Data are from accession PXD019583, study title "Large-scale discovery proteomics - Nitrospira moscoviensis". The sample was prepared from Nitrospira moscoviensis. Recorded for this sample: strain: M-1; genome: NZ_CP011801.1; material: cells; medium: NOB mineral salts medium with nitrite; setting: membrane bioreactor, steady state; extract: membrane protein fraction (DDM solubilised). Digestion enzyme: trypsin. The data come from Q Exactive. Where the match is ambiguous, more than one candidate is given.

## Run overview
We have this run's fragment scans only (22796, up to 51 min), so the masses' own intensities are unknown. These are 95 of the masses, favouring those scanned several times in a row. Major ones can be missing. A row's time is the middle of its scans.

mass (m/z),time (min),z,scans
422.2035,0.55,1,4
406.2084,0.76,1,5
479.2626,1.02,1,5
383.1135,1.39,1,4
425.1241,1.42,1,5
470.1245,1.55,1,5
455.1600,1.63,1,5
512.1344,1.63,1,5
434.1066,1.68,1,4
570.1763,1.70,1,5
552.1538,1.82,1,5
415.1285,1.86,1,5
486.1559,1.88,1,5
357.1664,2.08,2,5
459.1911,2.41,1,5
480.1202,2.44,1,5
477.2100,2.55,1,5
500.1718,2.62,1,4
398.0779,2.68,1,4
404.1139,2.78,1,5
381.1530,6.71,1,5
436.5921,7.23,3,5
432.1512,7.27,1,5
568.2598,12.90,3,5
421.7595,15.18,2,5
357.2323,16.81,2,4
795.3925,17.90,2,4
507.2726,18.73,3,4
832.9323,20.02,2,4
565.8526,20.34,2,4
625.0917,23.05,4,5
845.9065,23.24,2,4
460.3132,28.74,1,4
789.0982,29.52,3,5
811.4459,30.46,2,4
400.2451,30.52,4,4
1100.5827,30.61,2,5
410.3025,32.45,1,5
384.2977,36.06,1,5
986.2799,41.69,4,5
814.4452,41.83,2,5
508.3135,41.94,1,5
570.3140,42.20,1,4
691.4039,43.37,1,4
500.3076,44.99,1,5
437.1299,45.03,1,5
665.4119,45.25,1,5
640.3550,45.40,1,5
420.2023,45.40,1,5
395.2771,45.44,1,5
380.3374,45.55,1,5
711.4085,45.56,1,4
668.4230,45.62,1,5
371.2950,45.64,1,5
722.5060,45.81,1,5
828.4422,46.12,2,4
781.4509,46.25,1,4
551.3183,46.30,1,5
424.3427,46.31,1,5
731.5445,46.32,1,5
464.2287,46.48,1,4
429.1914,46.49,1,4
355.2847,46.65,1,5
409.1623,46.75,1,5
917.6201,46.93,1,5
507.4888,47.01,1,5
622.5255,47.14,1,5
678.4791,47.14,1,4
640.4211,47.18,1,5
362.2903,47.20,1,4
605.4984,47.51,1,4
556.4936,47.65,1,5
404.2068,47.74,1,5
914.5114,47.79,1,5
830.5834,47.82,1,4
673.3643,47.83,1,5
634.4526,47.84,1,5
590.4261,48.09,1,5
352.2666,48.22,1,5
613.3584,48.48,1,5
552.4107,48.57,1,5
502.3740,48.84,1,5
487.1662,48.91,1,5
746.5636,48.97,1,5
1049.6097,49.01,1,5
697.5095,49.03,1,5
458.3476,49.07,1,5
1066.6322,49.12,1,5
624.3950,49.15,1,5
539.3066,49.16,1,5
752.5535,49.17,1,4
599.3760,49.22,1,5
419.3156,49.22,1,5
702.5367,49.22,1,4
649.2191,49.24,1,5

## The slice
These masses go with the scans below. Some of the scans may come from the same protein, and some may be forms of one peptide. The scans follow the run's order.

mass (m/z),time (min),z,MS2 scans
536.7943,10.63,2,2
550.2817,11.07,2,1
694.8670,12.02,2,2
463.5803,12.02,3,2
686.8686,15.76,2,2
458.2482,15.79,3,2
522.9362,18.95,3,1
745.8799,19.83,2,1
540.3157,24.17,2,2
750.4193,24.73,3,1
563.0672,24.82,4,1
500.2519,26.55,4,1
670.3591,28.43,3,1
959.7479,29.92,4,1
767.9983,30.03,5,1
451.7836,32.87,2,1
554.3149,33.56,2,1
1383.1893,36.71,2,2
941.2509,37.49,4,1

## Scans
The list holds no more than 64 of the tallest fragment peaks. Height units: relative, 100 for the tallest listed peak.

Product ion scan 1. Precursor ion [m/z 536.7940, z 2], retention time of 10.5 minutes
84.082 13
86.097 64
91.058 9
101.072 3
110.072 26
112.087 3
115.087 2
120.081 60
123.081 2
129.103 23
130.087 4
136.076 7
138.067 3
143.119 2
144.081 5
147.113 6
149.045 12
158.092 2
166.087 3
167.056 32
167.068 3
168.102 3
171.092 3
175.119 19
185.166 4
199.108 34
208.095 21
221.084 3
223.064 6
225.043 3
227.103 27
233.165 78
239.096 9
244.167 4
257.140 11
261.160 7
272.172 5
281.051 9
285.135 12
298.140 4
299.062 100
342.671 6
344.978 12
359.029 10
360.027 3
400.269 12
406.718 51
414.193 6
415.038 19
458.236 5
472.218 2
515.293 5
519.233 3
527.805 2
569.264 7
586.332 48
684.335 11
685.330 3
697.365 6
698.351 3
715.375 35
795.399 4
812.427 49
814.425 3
Likeliest peptide: FIPEADRPK
Certainty: 0.99
Identified fragments:
| m/z | ion |
|---|---|
| 84.082 | imm K-NH3 |
| 86.097 | imm L/I |
| 112.087 | imm R-NH3 |
| 120.081 | imm F |
| 129.103 | y1-H2O |
| 130.087 | y1-NH3 |
| 147.113 | y1 |
| 199.108 | internal PE-CO |
| 227.103 | internal PE |
| 233.165 | a2 |
| 244.167 | y2 |
| 261.160 | b2 |
| 298.140 | internal PEA |
| 400.269 | y3 |
| 406.718 | y7²⁺ |
| 472.218 | internal EADR |
| 515.293 | y4 |
| 586.332 | y5 |
| 697.365 | y6-H2O |
| 698.351 | y6-NH3 |
| 715.375 | y6 |
| 795.399 | y7-NH3 |
| 812.427 | y7 |

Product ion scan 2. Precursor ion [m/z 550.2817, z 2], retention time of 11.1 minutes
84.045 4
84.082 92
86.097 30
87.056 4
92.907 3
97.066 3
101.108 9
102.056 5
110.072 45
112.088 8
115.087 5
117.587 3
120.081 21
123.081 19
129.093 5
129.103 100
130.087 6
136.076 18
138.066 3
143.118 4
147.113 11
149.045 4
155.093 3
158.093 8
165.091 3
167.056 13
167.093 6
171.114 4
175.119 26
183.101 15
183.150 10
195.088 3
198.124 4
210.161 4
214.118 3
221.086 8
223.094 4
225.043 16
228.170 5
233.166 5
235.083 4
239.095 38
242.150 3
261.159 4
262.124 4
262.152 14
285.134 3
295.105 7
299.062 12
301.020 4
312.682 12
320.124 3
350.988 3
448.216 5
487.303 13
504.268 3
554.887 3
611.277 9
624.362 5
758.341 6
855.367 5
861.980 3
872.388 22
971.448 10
Likeliest peptide: KVNFYGESR
Certainty: 0.99
Identified fragments:
| m/z | ion |
|---|---|
| 84.045 | imm E-H2O |
| 84.082 | imm K-NH3 |
| 87.056 | imm N |
| 101.108 | a1 |
| 102.056 | imm E |
| 112.088 | imm R-NH3 |
| 120.081 | imm F |
| 136.076 | imm Y |
| 158.093 | y1-NH3 |
| 175.119 | y1 |
| 210.161 | b2-H2O |
| 228.170 | b2 |
| 262.152 | y2 |
| 448.216 | y4 |
| 611.277 | y5 |
| 758.341 | y6 |
| 855.367 | y7-NH3 |
| 872.388 | y7 |
| 971.448 | y8 |

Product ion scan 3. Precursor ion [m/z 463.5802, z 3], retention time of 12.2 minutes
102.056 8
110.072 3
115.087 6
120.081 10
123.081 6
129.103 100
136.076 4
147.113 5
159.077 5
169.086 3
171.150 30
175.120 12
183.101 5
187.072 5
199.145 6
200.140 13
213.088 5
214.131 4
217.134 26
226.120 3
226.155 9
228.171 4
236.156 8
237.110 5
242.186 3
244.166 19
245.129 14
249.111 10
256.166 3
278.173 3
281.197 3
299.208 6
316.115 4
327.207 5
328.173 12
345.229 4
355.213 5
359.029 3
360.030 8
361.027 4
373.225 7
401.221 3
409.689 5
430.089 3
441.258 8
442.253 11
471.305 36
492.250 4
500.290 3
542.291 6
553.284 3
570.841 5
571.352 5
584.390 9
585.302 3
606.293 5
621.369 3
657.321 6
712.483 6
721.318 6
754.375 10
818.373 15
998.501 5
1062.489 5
Likeliest peptide: VVKPFPDNTM(ox)PK
Certainty: 0.99
Identified fragments:
| m/z | ion |
|---|---|
| 120.081 | imm F |
| 129.103 | y1-H2O |
| 147.113 | y1 |
| 171.150 | a2 |
| 199.145 | b2 |
| 226.155 | y2-H2O |
| 244.166 | y2 |
| 373.225 | internal KPF |
| 409.689 | y7²⁺ |
| 492.250 | y4 |
| 542.291 | y5-CH4SO |
| 606.293 | y5 |
| 657.321 | y6-CH4SO |
| 721.318 | y6 |
| 754.375 | y7-CH4SO |
| 818.373 | y7 |
| 998.501 | y9-CH4SO |
| 1062.489 | y9 |

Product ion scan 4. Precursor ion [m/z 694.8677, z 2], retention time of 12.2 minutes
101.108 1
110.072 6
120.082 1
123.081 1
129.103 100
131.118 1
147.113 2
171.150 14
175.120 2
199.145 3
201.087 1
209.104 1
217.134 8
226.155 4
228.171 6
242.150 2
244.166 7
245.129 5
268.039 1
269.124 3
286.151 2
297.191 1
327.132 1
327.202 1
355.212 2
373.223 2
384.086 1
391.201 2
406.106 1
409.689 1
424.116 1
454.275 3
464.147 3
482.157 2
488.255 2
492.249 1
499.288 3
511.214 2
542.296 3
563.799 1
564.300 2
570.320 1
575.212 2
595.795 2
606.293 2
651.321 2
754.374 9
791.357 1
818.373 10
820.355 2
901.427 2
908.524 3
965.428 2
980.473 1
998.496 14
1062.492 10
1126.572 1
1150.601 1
The same neutral mass as scan 3, at another charge and at about the same time. The peaks in common include that scan's b2, y1, y2, y4, y5, y7, y7²⁺ and y9.
Likeliest peptide: VVKPFPDNTM(ox)PK
Certainty: 0.99
Identified fragments:
| m/z | ion |
|---|---|
| 101.108 | imm K |
| 120.082 | imm F |
| 129.103 | y1-H2O |
| 147.113 | y1 |
| 171.150 | a2 |
| 199.145 | b2 |
| 226.155 | y2-H2O |
| 244.166 | y2 |
| 327.132 | internal PDN |
| 327.202 | y3-CH4SO |
| 373.223 | internal KPF |
| 391.201 | y3 |
| 409.689 | y7²⁺ |
| 492.249 | y4 |
| 542.296 | y5-CH4SO |
| 563.799 | y10-CH4SO²⁺ |
| 575.212 | internal PDNTM(ox) |
| 595.795 | y10²⁺ |
| 606.293 | y5 |
| 754.374 | y7-CH4SO |
| 818.373 | y7 |
| 998.496 | y9-CH4SO |
| 1062.492 | y9 |

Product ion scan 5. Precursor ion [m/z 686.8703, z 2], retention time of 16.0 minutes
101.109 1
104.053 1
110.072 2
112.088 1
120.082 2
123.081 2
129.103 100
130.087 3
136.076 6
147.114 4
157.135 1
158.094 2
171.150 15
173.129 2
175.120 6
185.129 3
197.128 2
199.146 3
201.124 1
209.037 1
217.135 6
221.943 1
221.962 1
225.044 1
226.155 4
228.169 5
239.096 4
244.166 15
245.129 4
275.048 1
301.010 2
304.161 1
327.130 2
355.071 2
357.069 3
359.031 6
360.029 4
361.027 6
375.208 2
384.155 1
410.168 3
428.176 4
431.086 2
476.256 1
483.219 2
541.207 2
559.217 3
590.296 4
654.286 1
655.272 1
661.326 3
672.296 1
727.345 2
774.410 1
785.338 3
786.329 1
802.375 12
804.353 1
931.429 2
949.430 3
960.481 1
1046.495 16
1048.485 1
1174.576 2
Compared with scan 3, the neutral mass is about 15.99 Da lighter. The peaks in common include scan 3's b2, y1 and y2. Shifted by that mass: scan 3's y4 to 476.256, y5 to 590.296, y7 to 802.375, y9 to 1046.495.
Likeliest peptide: VVKPFPDNTMPK
Certainty: 0.99
Identified fragments:
| m/z | ion |
|---|---|
| 101.109 | imm K |
| 104.053 | imm M |
| 120.082 | imm F |
| 129.103 | y1-H2O |
| 130.087 | y1-NH3 |
| 147.114 | y1 |
| 171.150 | a2 |
| 199.146 | b2 |
| 226.155 | y2-H2O |
| 244.166 | y2 |
| 327.130 | internal PDN |
| 375.208 | y3 |
| 428.176 | internal PDNT |
| 476.256 | y4 |
| 559.217 | internal PDNTM |
| 590.296 | y5 |
| 672.296 | internal PFPDNT |
| 785.338 | y7-NH3 |
| 802.375 | y7 |
| 931.429 | y8-H2O |
| 949.430 | y8 |
| 1046.495 | y9 |
| 1174.576 | y10 |

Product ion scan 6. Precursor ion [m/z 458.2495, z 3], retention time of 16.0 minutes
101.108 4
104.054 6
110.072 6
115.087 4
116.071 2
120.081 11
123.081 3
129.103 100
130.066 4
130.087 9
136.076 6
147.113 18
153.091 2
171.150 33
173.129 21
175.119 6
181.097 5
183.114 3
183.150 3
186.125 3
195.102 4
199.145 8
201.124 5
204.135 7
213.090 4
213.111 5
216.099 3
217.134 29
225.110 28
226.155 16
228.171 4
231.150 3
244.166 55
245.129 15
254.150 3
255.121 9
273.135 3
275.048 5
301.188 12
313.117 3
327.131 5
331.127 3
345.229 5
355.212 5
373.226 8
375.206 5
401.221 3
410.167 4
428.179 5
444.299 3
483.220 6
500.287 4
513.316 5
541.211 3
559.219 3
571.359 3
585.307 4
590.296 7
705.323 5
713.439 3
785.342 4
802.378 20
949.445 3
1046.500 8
Same neutral mass as scan 5, at another charge and at about the same time. Recurring here: that scan's b2, y1, y2, y3, y5, y7, y8 and y9.
Likeliest peptide: VVKPFPDNTMPK
Certainty: 0.99
Identified fragments:
| m/z | ion |
|---|---|
| 101.108 | imm K |
| 104.054 | imm M |
| 120.081 | imm F |
| 129.103 | y1-H2O |
| 130.087 | y1-NH3 |
| 147.113 | y1 |
| 171.150 | a2 |
| 199.145 | b2 |
| 204.135 | b4-NH3²⁺ |
| 226.155 | y2-H2O |
| 244.166 | y2 |
| 313.117 | internal DNT-H2O |
| 327.131 | internal PDN |
| 331.127 | internal DNT |
| 373.226 | internal KPF |
| 375.206 | y3 |
| 428.179 | internal PDNT |
| 559.219 | internal PDNTM |
| 571.359 | b5 |
| 590.296 | y5 |
| 705.323 | y6 |
| 802.378 | y7 |
| 949.445 | y8 |
| 1046.500 | y9 |

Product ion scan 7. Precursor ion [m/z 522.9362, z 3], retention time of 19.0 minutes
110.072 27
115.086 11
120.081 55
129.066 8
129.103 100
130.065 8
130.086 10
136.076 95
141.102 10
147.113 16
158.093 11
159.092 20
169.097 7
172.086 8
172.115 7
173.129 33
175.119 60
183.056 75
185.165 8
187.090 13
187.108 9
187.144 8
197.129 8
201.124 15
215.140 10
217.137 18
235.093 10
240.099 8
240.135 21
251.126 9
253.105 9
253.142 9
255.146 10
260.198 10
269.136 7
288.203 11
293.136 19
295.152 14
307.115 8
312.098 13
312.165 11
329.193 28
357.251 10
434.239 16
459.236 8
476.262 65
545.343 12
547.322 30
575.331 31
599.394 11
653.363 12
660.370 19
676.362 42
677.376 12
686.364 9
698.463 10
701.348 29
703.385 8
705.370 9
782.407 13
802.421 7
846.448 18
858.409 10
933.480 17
Likeliest peptide: KIEQSDYQVFGPR
Certainty: 0.99
Identified fragments:
| m/z | ion |
|---|---|
| 120.081 | imm F |
| 136.076 | imm Y |
| 158.093 | y1-NH3 |
| 175.119 | y1 |
| 255.146 | y2-NH3 |
| 312.165 | y3-NH3 |
| 329.193 | y3 |
| 459.236 | y4-NH3 |
| 476.262 | y4 |
| 575.331 | y5 |
| 686.364 | y6-NH3 |
| 701.348 | b6 |
| 703.385 | y6 |
Another precursor seems to contribute: LSWDEIKR/2 at m/z 523.79, with b2 201.124, y4 545.343, y5 660.370, y6 846.448, y7 933.480

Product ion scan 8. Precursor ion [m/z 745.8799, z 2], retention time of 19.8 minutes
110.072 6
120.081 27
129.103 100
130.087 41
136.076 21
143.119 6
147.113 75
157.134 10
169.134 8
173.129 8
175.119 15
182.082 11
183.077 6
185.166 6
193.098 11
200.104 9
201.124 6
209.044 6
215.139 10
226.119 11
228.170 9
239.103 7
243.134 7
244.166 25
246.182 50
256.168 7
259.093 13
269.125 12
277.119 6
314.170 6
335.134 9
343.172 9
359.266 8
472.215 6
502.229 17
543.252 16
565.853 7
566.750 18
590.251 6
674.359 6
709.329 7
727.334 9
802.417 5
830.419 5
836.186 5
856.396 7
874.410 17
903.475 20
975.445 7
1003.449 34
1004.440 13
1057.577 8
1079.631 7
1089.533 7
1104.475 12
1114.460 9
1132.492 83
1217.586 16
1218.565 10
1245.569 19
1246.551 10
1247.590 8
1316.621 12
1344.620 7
Likeliest peptide: EGREAPSFEEIVK
Certainty: 0.99
Identified fragments:
| m/z | ion |
|---|---|
| 120.081 | imm F |
| 129.103 | y1-H2O |
| 130.087 | y1-NH3 |
| 147.113 | y1 |
| 215.139 | internal EI-CO |
| 228.170 | y2-H2O |
| 243.134 | internal EI |
| 246.182 | y2 |
| 259.093 | internal EE |
| 277.119 | internal FE |
| 343.172 | b3 |
| 359.266 | y3 |
| 472.215 | b4 |
| 502.229 | b9²⁺ |
| 543.252 | b5 |
| 566.750 | b10²⁺ |
| 709.329 | b7-H2O |
| 727.334 | b7 |
| 856.396 | b8-H2O |
| 874.410 | b8 |
| 1003.449 | b9 |
| 1132.492 | b10 |
| 1217.586 | a11 |
| 1245.569 | b11 |

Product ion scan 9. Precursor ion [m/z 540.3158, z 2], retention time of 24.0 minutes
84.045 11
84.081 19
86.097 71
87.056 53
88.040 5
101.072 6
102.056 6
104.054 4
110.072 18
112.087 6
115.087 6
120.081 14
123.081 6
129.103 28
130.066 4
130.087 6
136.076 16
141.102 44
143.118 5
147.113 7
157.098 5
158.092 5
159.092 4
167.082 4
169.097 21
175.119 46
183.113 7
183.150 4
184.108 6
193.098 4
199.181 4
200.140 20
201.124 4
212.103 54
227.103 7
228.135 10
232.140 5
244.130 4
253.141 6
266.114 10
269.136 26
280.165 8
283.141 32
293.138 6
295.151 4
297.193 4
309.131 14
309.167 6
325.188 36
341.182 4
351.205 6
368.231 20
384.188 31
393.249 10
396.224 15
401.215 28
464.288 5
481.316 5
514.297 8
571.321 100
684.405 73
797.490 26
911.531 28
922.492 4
Likeliest peptide: APNLLGLPER
Certainty: 0.99
Identified fragments:
| m/z | ion |
|---|---|
| 84.045 | imm E-H2O |
| 86.097 | imm L/I |
| 87.056 | imm N |
| 102.056 | imm E |
| 112.087 | imm R-NH3 |
| 141.102 | a2 |
| 158.092 | y1-NH3 |
| 169.097 | b2 |
| 175.119 | y1 |
| 184.108 | internal PN-CO |
| 200.140 | internal NL-CO |
| 212.103 | internal PN |
| 227.103 | internal PE |
| 228.135 | internal NL |
| 266.114 | b3-NH3 |
| 283.141 | b3 |
| 325.188 | internal PNL |
| 368.231 | a4 |
| 384.188 | y3-NH3 |
| 396.224 | b4 |
| 401.215 | y3 |
| 514.297 | y4 |
| 571.321 | y5 |
| 684.405 | y6 |
| 797.490 | y7 |
| 911.531 | y8 |

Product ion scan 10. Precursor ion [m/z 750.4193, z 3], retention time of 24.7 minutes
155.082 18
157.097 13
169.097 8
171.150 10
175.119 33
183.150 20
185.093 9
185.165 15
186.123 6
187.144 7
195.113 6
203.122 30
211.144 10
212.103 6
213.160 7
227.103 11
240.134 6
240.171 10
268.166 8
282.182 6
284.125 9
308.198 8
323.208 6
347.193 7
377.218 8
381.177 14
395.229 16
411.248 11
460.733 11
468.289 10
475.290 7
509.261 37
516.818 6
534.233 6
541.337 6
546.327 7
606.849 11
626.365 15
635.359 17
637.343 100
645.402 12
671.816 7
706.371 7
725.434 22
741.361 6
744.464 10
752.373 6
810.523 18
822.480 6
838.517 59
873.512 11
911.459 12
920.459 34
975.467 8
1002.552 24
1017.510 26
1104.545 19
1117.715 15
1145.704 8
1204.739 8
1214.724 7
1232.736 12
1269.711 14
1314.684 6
Likeliest peptide: LNRIEVLPPISPPADPEHVR
Certainty: 0.99
Identified fragments:
| m/z | ion |
|---|---|
| 157.097 | internal SP-CO |
| 169.097 | internal PA |
| 175.119 | y1 |
| 183.150 | internal LP-CO |
| 185.093 | internal SP |
| 185.165 | internal VL-CO |
| 195.113 | internal PP |
| 211.144 | internal LP |
| 213.160 | internal VL |
| 227.103 | internal PE |
| 284.125 | internal PAD |
| 308.198 | internal LPP |
| 381.177 | internal PPAD |
| 395.229 | internal PPIS |
| 411.248 | y3 |
| 460.733 | y8²⁺ |
| 468.289 | b8²⁺ |
| 509.261 | y9²⁺ |
| 516.818 | b9²⁺ |
| 626.365 | b5 |
| 637.343 | y5 |
| 706.371 | y13²⁺ |
| 725.434 | b6 |
| 752.373 | y6 |
| 810.523 | a7 |
| 838.517 | b7 |
| 920.459 | y8 |
| 1002.552 | y18-H2O²⁺ |
| 1017.510 | y9 |
| 1104.545 | y10 |
| 1117.715 | a10 |
| 1145.704 | b10 |
| 1204.739 | a11 |
| 1214.724 | b11-H2O |
| 1232.736 | b11 |
| 1314.684 | y12 |

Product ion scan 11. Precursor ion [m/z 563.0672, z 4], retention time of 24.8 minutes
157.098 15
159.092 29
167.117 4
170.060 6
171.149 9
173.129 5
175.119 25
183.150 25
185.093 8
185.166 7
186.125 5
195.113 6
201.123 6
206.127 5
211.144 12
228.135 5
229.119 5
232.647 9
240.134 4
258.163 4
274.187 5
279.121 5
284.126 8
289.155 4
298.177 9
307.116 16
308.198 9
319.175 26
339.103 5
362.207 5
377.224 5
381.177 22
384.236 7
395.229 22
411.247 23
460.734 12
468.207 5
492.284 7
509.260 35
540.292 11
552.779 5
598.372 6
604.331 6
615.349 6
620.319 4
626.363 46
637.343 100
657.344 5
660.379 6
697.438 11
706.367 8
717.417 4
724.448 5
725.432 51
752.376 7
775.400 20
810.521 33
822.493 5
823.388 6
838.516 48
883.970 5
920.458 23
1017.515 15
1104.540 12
The same neutral mass as scan 10, at another charge and at about the same time. The peaks in common include that scan's y5, y6, y8, y8²⁺, y9, y9²⁺, y10 and y13²⁺.
Likeliest peptide: LNRIEVLPPISPPADPEHVR
Certainty: 0.99
Identified fragments:
| m/z | ion |
|---|---|
| 157.098 | internal SP-CO |
| 167.117 | internal PP-CO |
| 173.129 | internal IS-CO |
| 175.119 | y1 |
| 183.150 | internal LP-CO |
| 185.093 | internal SP |
| 195.113 | internal PP |
| 201.123 | internal IS |
| 206.127 | y3²⁺ |
| 211.144 | internal LP |
| 228.135 | b2 |
| 229.119 | internal EV |
| 274.187 | y2 |
| 284.126 | internal PAD |
| 298.177 | internal PIS |
| 308.198 | internal LPP |
| 319.175 | y5²⁺ |
| 381.177 | internal PPAD |
| 384.236 | b3 |
| 395.229 | internal PPIS |
| 411.247 | y3 |
| 460.734 | y8²⁺ |
| 492.284 | internal PPISP |
| 509.260 | y9²⁺ |
| 540.292 | y4 |
| 552.779 | y10²⁺ |
| 598.372 | a5 |
| 620.319 | y5-NH3 |
| 626.363 | b5 |
| 637.343 | y5 |
| 697.438 | a6 |
| 706.367 | y13²⁺ |
| 725.432 | b6 |
| 752.376 | y6 |
| 810.521 | a7 |
| 838.516 | b7 |
| 920.458 | y8 |
| 1017.515 | y9 |
| 1104.540 | y10 |

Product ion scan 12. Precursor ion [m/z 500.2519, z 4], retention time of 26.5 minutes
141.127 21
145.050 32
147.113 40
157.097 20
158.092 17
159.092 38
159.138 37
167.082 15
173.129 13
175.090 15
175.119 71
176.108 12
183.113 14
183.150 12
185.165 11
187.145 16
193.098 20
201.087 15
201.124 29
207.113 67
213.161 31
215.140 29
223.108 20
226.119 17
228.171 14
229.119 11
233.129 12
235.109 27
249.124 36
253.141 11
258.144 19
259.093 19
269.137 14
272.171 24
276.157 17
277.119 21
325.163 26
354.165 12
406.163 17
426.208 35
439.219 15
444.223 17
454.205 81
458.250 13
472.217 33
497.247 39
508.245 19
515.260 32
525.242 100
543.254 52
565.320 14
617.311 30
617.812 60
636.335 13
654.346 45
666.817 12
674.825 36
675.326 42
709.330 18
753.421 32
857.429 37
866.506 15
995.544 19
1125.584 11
Against scan 8, this peptide measures about 507.23 Da heavier. The peaks in common include that scan's b4, b5 and y1. Shifted by that mass: that scan's y2 to 753.421 (y6 here), y3 to 866.506 (y7 here).
Likeliest peptide: EGREAPSFEEIVKSYEK
Certainty: 0.99
Identified fragments:
| m/z | ion |
|---|---|
| 147.113 | y1 |
| 258.144 | y2-H2O |
| 276.157 | y2 |
| 325.163 | b3-H2O |
| 406.163 | internal FEE |
| 439.219 | y3 |
| 444.223 | a4 |
| 454.205 | b4-H2O |
| 472.217 | b4 |
| 508.245 | y4-H2O |
| 515.260 | a5 |
| 525.242 | b5-H2O |
| 543.254 | b5 |
| 636.335 | y10²⁺ |
| 654.346 | y5 |
| 709.330 | b7-H2O |
| 753.421 | y6 |
| 866.506 | y7 |
| 995.544 | y8 |

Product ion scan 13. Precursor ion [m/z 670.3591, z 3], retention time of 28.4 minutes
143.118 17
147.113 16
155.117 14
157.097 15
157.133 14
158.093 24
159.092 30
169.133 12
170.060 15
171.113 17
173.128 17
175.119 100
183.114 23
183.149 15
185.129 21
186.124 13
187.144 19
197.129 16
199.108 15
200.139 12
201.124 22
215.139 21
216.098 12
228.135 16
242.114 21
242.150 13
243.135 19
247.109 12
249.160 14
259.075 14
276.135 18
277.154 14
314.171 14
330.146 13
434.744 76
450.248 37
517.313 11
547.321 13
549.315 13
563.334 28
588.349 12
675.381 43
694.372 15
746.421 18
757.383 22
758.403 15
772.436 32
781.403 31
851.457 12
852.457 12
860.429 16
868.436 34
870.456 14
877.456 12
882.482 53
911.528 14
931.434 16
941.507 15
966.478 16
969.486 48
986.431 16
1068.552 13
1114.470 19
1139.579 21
Likeliest peptide: GVEKQNTIAVTSSMLGAFR
Certainty: 0.99
Identified fragments:
| m/z | ion |
|---|---|
| 157.097 | b2 |
| 158.093 | y1-NH3 |
| 175.119 | y1 |
| 199.108 | b4-NH3²⁺ |
| 242.150 | internal LGA |
| 276.135 | internal GAF |
| 450.248 | y4 |
| 563.334 | y5 |
| 694.372 | y6 |
| 757.383 | b7 |
| 781.403 | y7 |
| 852.457 | b8-H2O |
| 868.436 | y8 |
| 941.507 | b9 |
| 969.486 | y9 |
| 1068.552 | y10 |
| 1139.579 | y11 |
Another precursor seems to contribute: QM(ox)EEIRAEQMASATAGLR/3 at m/z 669.99, with y5 517.313, y6 588.349, y7 675.381, y8 746.421, y9 877.456

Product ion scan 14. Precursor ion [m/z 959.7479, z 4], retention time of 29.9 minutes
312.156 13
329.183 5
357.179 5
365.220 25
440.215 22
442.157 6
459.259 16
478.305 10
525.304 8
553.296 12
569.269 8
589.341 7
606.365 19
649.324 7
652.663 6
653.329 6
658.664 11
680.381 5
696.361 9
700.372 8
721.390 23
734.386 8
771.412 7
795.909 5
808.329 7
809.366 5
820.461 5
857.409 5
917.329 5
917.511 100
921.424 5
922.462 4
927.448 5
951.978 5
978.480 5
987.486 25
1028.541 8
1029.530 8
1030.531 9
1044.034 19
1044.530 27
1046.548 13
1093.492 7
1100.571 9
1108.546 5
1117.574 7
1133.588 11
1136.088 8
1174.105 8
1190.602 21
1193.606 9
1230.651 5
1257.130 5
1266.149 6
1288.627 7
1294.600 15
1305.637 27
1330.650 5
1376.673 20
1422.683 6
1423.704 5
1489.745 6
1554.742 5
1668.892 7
Likeliest peptide: FIPEADRPKQQEDKPAGPASALLADGSEPVDQIFAK
Certainty: 0.90
Identified fragments:
| m/z | ion |
|---|---|
| 312.156 | internal PVD |
| 357.179 | internal DQI |
| 365.220 | y3 |
| 440.215 | internal PVDQ |
| 459.259 | y8²⁺ |
| 478.305 | y4 |
| 553.296 | internal PVDQI |
| 569.269 | internal PEADR |
| 589.341 | y5-NH3 |
| 606.365 | y5 |
| 653.329 | y12²⁺ |
| 700.372 | internal PVDQIF |
| 721.390 | y6 |
| 820.461 | y7 |
| 917.511 | y8 |
| 1028.541 | y9-H2O |
| 1029.530 | y9-NH3 |
| 1030.531 | y9-NH3 13C |
| 1046.548 | y9 |
| 1108.546 | b21-H2O²⁺ |
| 1117.574 | b21²⁺ |
| 1133.588 | y10 |
| 1174.105 | b22²⁺ |
| 1190.602 | y11 |
| 1230.651 | b23²⁺ |
| 1266.149 | b24²⁺ |
| 1288.627 | y12-NH3 |
| 1305.637 | y12 |
| 1376.673 | y13 |
| 1422.683 | b12-NH3 |
| 1489.745 | y14 |
| 1554.742 | b13 |

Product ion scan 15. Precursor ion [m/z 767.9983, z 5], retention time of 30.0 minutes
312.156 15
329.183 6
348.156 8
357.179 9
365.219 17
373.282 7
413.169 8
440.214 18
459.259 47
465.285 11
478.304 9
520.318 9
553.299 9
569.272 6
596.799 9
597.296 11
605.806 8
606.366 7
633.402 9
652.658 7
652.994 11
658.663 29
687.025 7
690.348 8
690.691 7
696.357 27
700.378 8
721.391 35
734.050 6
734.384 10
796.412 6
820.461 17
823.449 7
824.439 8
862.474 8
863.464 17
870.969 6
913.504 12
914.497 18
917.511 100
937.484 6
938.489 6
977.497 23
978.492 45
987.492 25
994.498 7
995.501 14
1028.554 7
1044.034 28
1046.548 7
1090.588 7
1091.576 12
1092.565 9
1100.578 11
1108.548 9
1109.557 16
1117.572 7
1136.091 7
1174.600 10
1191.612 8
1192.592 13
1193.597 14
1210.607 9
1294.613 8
Same neutral mass as scan 14, in a different charge state and at about the same time. Recurring here: that scan's y3, y4, y5, y6, y7, y8, y8²⁺ and y9.
Likeliest peptide: FIPEADRPKQQEDKPAGPASALLADGSEPVDQIFAK
Certainty: 0.90
Identified fragments:
| m/z | ion |
|---|---|
| 312.156 | internal PVD |
| 357.179 | internal DQI |
| 365.219 | y3 |
| 413.169 | internal PEAD |
| 440.214 | internal PVDQ |
| 459.259 | y8²⁺ |
| 478.304 | y4 |
| 553.299 | internal PVDQI |
| 569.272 | internal PEADR |
| 606.366 | y5 |
| 721.391 | y6 |
| 820.461 | y7 |
| 917.511 | y8 |
| 994.498 | b18-NH3²⁺ |
| 1028.554 | y9-H2O |
| 1046.548 | y9 |
| 1108.548 | b21-H2O²⁺ |
| 1117.572 | b21²⁺ |
| 1192.592 | y34³⁺ |
Another precursor seems to contribute: IITHPNFNGNTLDNDIM(ox)LIK/3 at m/z 767.06, with y3 373.282, b4 465.285, y4 520.318, y5 633.402, b7 823.449, y7 862.474, y8 977.497, y9 1090.588

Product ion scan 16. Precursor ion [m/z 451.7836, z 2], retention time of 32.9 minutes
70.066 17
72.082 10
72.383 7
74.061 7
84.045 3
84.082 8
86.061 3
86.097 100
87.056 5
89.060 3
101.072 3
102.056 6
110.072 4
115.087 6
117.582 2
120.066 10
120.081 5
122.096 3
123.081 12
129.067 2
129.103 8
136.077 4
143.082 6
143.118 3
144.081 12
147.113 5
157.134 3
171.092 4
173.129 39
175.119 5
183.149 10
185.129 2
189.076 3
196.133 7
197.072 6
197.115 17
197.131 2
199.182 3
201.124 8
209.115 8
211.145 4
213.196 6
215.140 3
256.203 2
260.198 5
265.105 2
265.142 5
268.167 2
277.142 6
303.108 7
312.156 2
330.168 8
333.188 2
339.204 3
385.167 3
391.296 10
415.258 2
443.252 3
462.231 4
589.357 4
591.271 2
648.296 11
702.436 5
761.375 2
Likeliest peptide: SLITDLLK
Certainty: 0.98
Identified fragments:
| m/z | ion |
|---|---|
| 74.061 | imm T |
| 84.082 | imm K-NH3 |
| 86.097 | imm L/I |
| 129.103 | y1-H2O |
| 147.113 | y1 |
| 173.129 | a2 |
| 201.124 | b2 |
| 260.198 | y2 |
| 312.156 | internal ITD-H2O |
| 330.168 | internal ITD |
| 415.258 | b4 |
| 443.252 | internal LITD |
| 589.357 | y5 |
| 702.436 | y6 |

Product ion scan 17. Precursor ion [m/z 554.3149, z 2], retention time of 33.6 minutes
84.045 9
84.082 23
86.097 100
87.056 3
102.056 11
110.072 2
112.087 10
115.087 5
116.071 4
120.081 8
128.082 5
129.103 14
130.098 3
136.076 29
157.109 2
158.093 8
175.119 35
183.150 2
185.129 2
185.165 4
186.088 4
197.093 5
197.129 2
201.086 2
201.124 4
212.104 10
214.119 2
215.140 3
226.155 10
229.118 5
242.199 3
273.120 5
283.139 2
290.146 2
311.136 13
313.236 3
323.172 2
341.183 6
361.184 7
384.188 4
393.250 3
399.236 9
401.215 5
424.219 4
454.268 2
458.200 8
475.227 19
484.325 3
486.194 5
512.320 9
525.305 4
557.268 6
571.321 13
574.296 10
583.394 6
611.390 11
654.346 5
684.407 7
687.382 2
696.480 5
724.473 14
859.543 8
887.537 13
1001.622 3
Against scan 9, this peptide measures about 28.00 Da heavier. Recurring here: scan 9's y1, y3, y5 and y6. Shifted by that mass: scan 9's b2 to 197.093, b3 to 311.136, b4 to 424.219.
Likeliest peptide: (fo)-APNLLGLPER
Certainty: 0.90
Identified fragments:
| m/z | ion |
|---|---|
| 84.045 | imm E-H2O |
| 86.097 | imm L/I |
| 87.056 | imm N |
| 102.056 | imm E |
| 112.087 | imm R-NH3 |
| 157.109 | y1-H2O |
| 158.093 | y1-NH3 |
| 175.119 | y1 |
| 197.093 | b2 |
| 283.139 | a3 |
| 311.136 | b3 |
| 384.188 | y3-NH3 |
| 401.215 | y3 |
| 424.219 | b4 |
| 571.321 | y5 |
| 684.407 | y6 |

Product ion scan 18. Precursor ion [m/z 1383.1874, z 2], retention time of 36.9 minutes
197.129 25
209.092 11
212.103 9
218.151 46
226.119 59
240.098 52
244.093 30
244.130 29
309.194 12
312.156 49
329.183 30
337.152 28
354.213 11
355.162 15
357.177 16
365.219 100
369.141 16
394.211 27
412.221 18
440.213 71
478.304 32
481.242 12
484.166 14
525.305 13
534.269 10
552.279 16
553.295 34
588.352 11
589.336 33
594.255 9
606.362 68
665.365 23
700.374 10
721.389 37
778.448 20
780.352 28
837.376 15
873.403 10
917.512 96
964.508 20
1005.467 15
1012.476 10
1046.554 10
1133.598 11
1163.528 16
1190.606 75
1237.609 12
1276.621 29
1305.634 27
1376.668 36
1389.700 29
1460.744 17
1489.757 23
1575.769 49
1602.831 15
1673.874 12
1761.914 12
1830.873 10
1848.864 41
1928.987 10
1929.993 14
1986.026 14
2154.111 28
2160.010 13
Compared with scan 15, the neutral mass is about 1070.59 Da lighter. Shared peaks include scan 15's y3, y4, y5, y6, y8 and y9.
Likeliest peptide: (pyro)-QQEDKPAGPASALLADGSEPVDQIFAK
Certainty: 0.99
Identified fragments:
| m/z | ion |
|---|---|
| 197.129 | internal PV |
| 212.103 | a2 |
| 218.151 | y2 |
| 226.119 | internal PAG |
| 240.098 | b2 |
| 244.093 | internal DQ |
| 244.130 | internal DK |
| 312.156 | internal PVD |
| 354.213 | internal KPAG |
| 357.177 | internal DQI |
| 365.219 | y3 |
| 369.141 | b3 |
| 394.211 | internal PAGPA |
| 412.221 | internal DKPA |
| 440.213 | internal PVDQ |
| 478.304 | y4 |
| 481.242 | internal PAGPAS |
| 484.166 | b4 |
| 553.295 | internal PVDQI |
| 589.336 | y5-NH3 |
| 594.255 | b5-H2O |
| 606.362 | y5 |
| 721.389 | y6 |
| 780.352 | b7 |
| 837.376 | b8 |
| 917.512 | y8 |
| 1005.467 | b10 |
| 1046.554 | y9 |
| 1163.528 | b12 |
| 1190.606 | y11 |
| 1276.621 | b13 |
| 1305.634 | y12 |
| 1376.668 | y13 |
| 1389.700 | b14 |
| 1460.744 | b15 |
| 1489.757 | y14 |
| 1575.769 | b16 |
| 1602.831 | y15 |
| 1673.874 | y16 |
| 1848.864 | b19 |
| 1928.987 | y19 |
| 1929.993 | y19 13C |
| 1986.026 | y20 |
| 2154.111 | y22 |
| 2160.010 | b22 |

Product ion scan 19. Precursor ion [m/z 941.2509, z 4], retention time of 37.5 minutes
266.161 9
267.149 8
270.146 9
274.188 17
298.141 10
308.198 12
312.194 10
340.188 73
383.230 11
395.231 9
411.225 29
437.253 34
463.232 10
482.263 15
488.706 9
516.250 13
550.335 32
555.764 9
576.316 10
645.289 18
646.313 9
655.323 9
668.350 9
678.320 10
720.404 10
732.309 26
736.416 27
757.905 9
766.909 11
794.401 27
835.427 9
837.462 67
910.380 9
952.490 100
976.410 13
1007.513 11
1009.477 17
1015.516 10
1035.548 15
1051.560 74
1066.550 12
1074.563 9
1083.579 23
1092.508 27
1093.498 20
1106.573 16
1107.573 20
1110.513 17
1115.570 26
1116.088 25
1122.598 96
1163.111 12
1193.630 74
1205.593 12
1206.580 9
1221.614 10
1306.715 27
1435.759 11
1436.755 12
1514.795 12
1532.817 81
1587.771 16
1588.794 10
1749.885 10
Likeliest peptide: GTNDKESPM(ox)PAIHKPPISLSLPELAAVDTWLYVR
Certainty: 0.99
Identified fragments:
| m/z | ion |
|---|---|
| 266.161 | internal HK |
| 274.188 | y2 |
| 308.198 | internal PPI |
| 340.188 | internal LPE |
| 395.231 | internal PPIS |
| 411.225 | internal PELA |
| 437.253 | y3 |
| 463.232 | internal WLY |
| 482.263 | internal PELAA |
| 488.706 | b9²⁺ |
| 550.335 | y4 |
| 645.289 | b6 |
| 732.309 | b7 |
| 736.416 | y5 |
| 757.905 | y13-H2O²⁺ |
| 766.909 | y13²⁺ |
| 837.462 | y6 |
| 952.490 | y7 |
| 976.410 | b9 |
| 1015.516 | b19²⁺ |
| 1051.560 | y8 |
| 1106.573 | b21-H2O²⁺ |
| 1115.570 | b21²⁺ |
| 1122.598 | y9 |
| 1193.630 | y10 |
| 1306.715 | y11 |
| 1435.759 | y12 |
| 1436.755 | y12 13C |
| 1514.795 | y13-H2O |
| 1532.817 | y13 |

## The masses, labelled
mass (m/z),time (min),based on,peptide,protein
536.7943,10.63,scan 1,FIPEADRPK,Putative dihem cytochrome c (A0A0K2GGR8)
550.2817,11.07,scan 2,KVNFYGESR,Putative dihem cytochrome c (A0A0K2GGR8)
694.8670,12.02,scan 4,VVKPFPDNTM(ox)PK,Putative dihem cytochrome c (A0A0K2GGR8)
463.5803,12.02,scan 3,VVKPFPDNTM(ox)PK,Putative dihem cytochrome c (A0A0K2GGR8)
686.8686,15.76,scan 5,VVKPFPDNTMPK,Putative dihem cytochrome c (A0A0K2GGR8)
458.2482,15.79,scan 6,VVKPFPDNTMPK,Putative dihem cytochrome c (A0A0K2GGR8)
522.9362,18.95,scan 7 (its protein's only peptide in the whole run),KIEQSDYQVFGPR,crtB (rests on one peptide)
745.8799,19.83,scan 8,EGREAPSFEEIVK,Putative dihem cytochrome c (A0A0K2GGR8)
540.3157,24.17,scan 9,APNLLGLPER,Putative dihem cytochrome c (A0A0K2GGR8)
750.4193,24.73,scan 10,LNRIEVLPPISPPADPEHVR,folE
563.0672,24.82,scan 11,LNRIEVLPPISPPADPEHVR,folE
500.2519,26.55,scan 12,EGREAPSFEEIVKSYEK,Putative dihem cytochrome c (A0A0K2GGR8)
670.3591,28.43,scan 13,GVEKQNTIAVTSSMLGAFR,folE
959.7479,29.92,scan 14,FIPEADRPKQQEDKPAGPASALLADGSEPVDQIFAK,Putative dihem cytochrome c (A0A0K2GGR8)
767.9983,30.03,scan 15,FIPEADRPKQQEDKPAGPASALLADGSEPVDQIFAK,Putative dihem cytochrome c (A0A0K2GGR8)
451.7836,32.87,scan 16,SLITDLLK,folE
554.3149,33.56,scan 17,(fo)-APNLLGLPER,Putative dihem cytochrome c (A0A0K2GGR8)
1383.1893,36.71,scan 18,(pyro)-QQEDKPAGPASALLADGSEPVDQIFAK,Putative dihem cytochrome c (A0A0K2GGR8)
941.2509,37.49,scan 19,GTNDKESPM(ox)PAIHKPPISLSLPELAAVDTWLYVR,Putative dihem cytochrome c (A0A0K2GGR8)

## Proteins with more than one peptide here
- Scans 1, 2, 3, 4, 5, 6, 8, 9, 12, 14, 15, 17, 18 and 19: 9 peptides of Putative dihem cytochrome c (NITMOv2_3642, A0A0K2GGR8). These scans cover residues 61-69, 181-190, 249-335 and 395-406 of its 437 residues.
- Scans 10, 11, 13 and 16: 3 peptides of GTP cyclohydrolase 1 (folE, A0A0K2GHX1). These scans cover residues 12-39 and 176-194 of its 216 residues.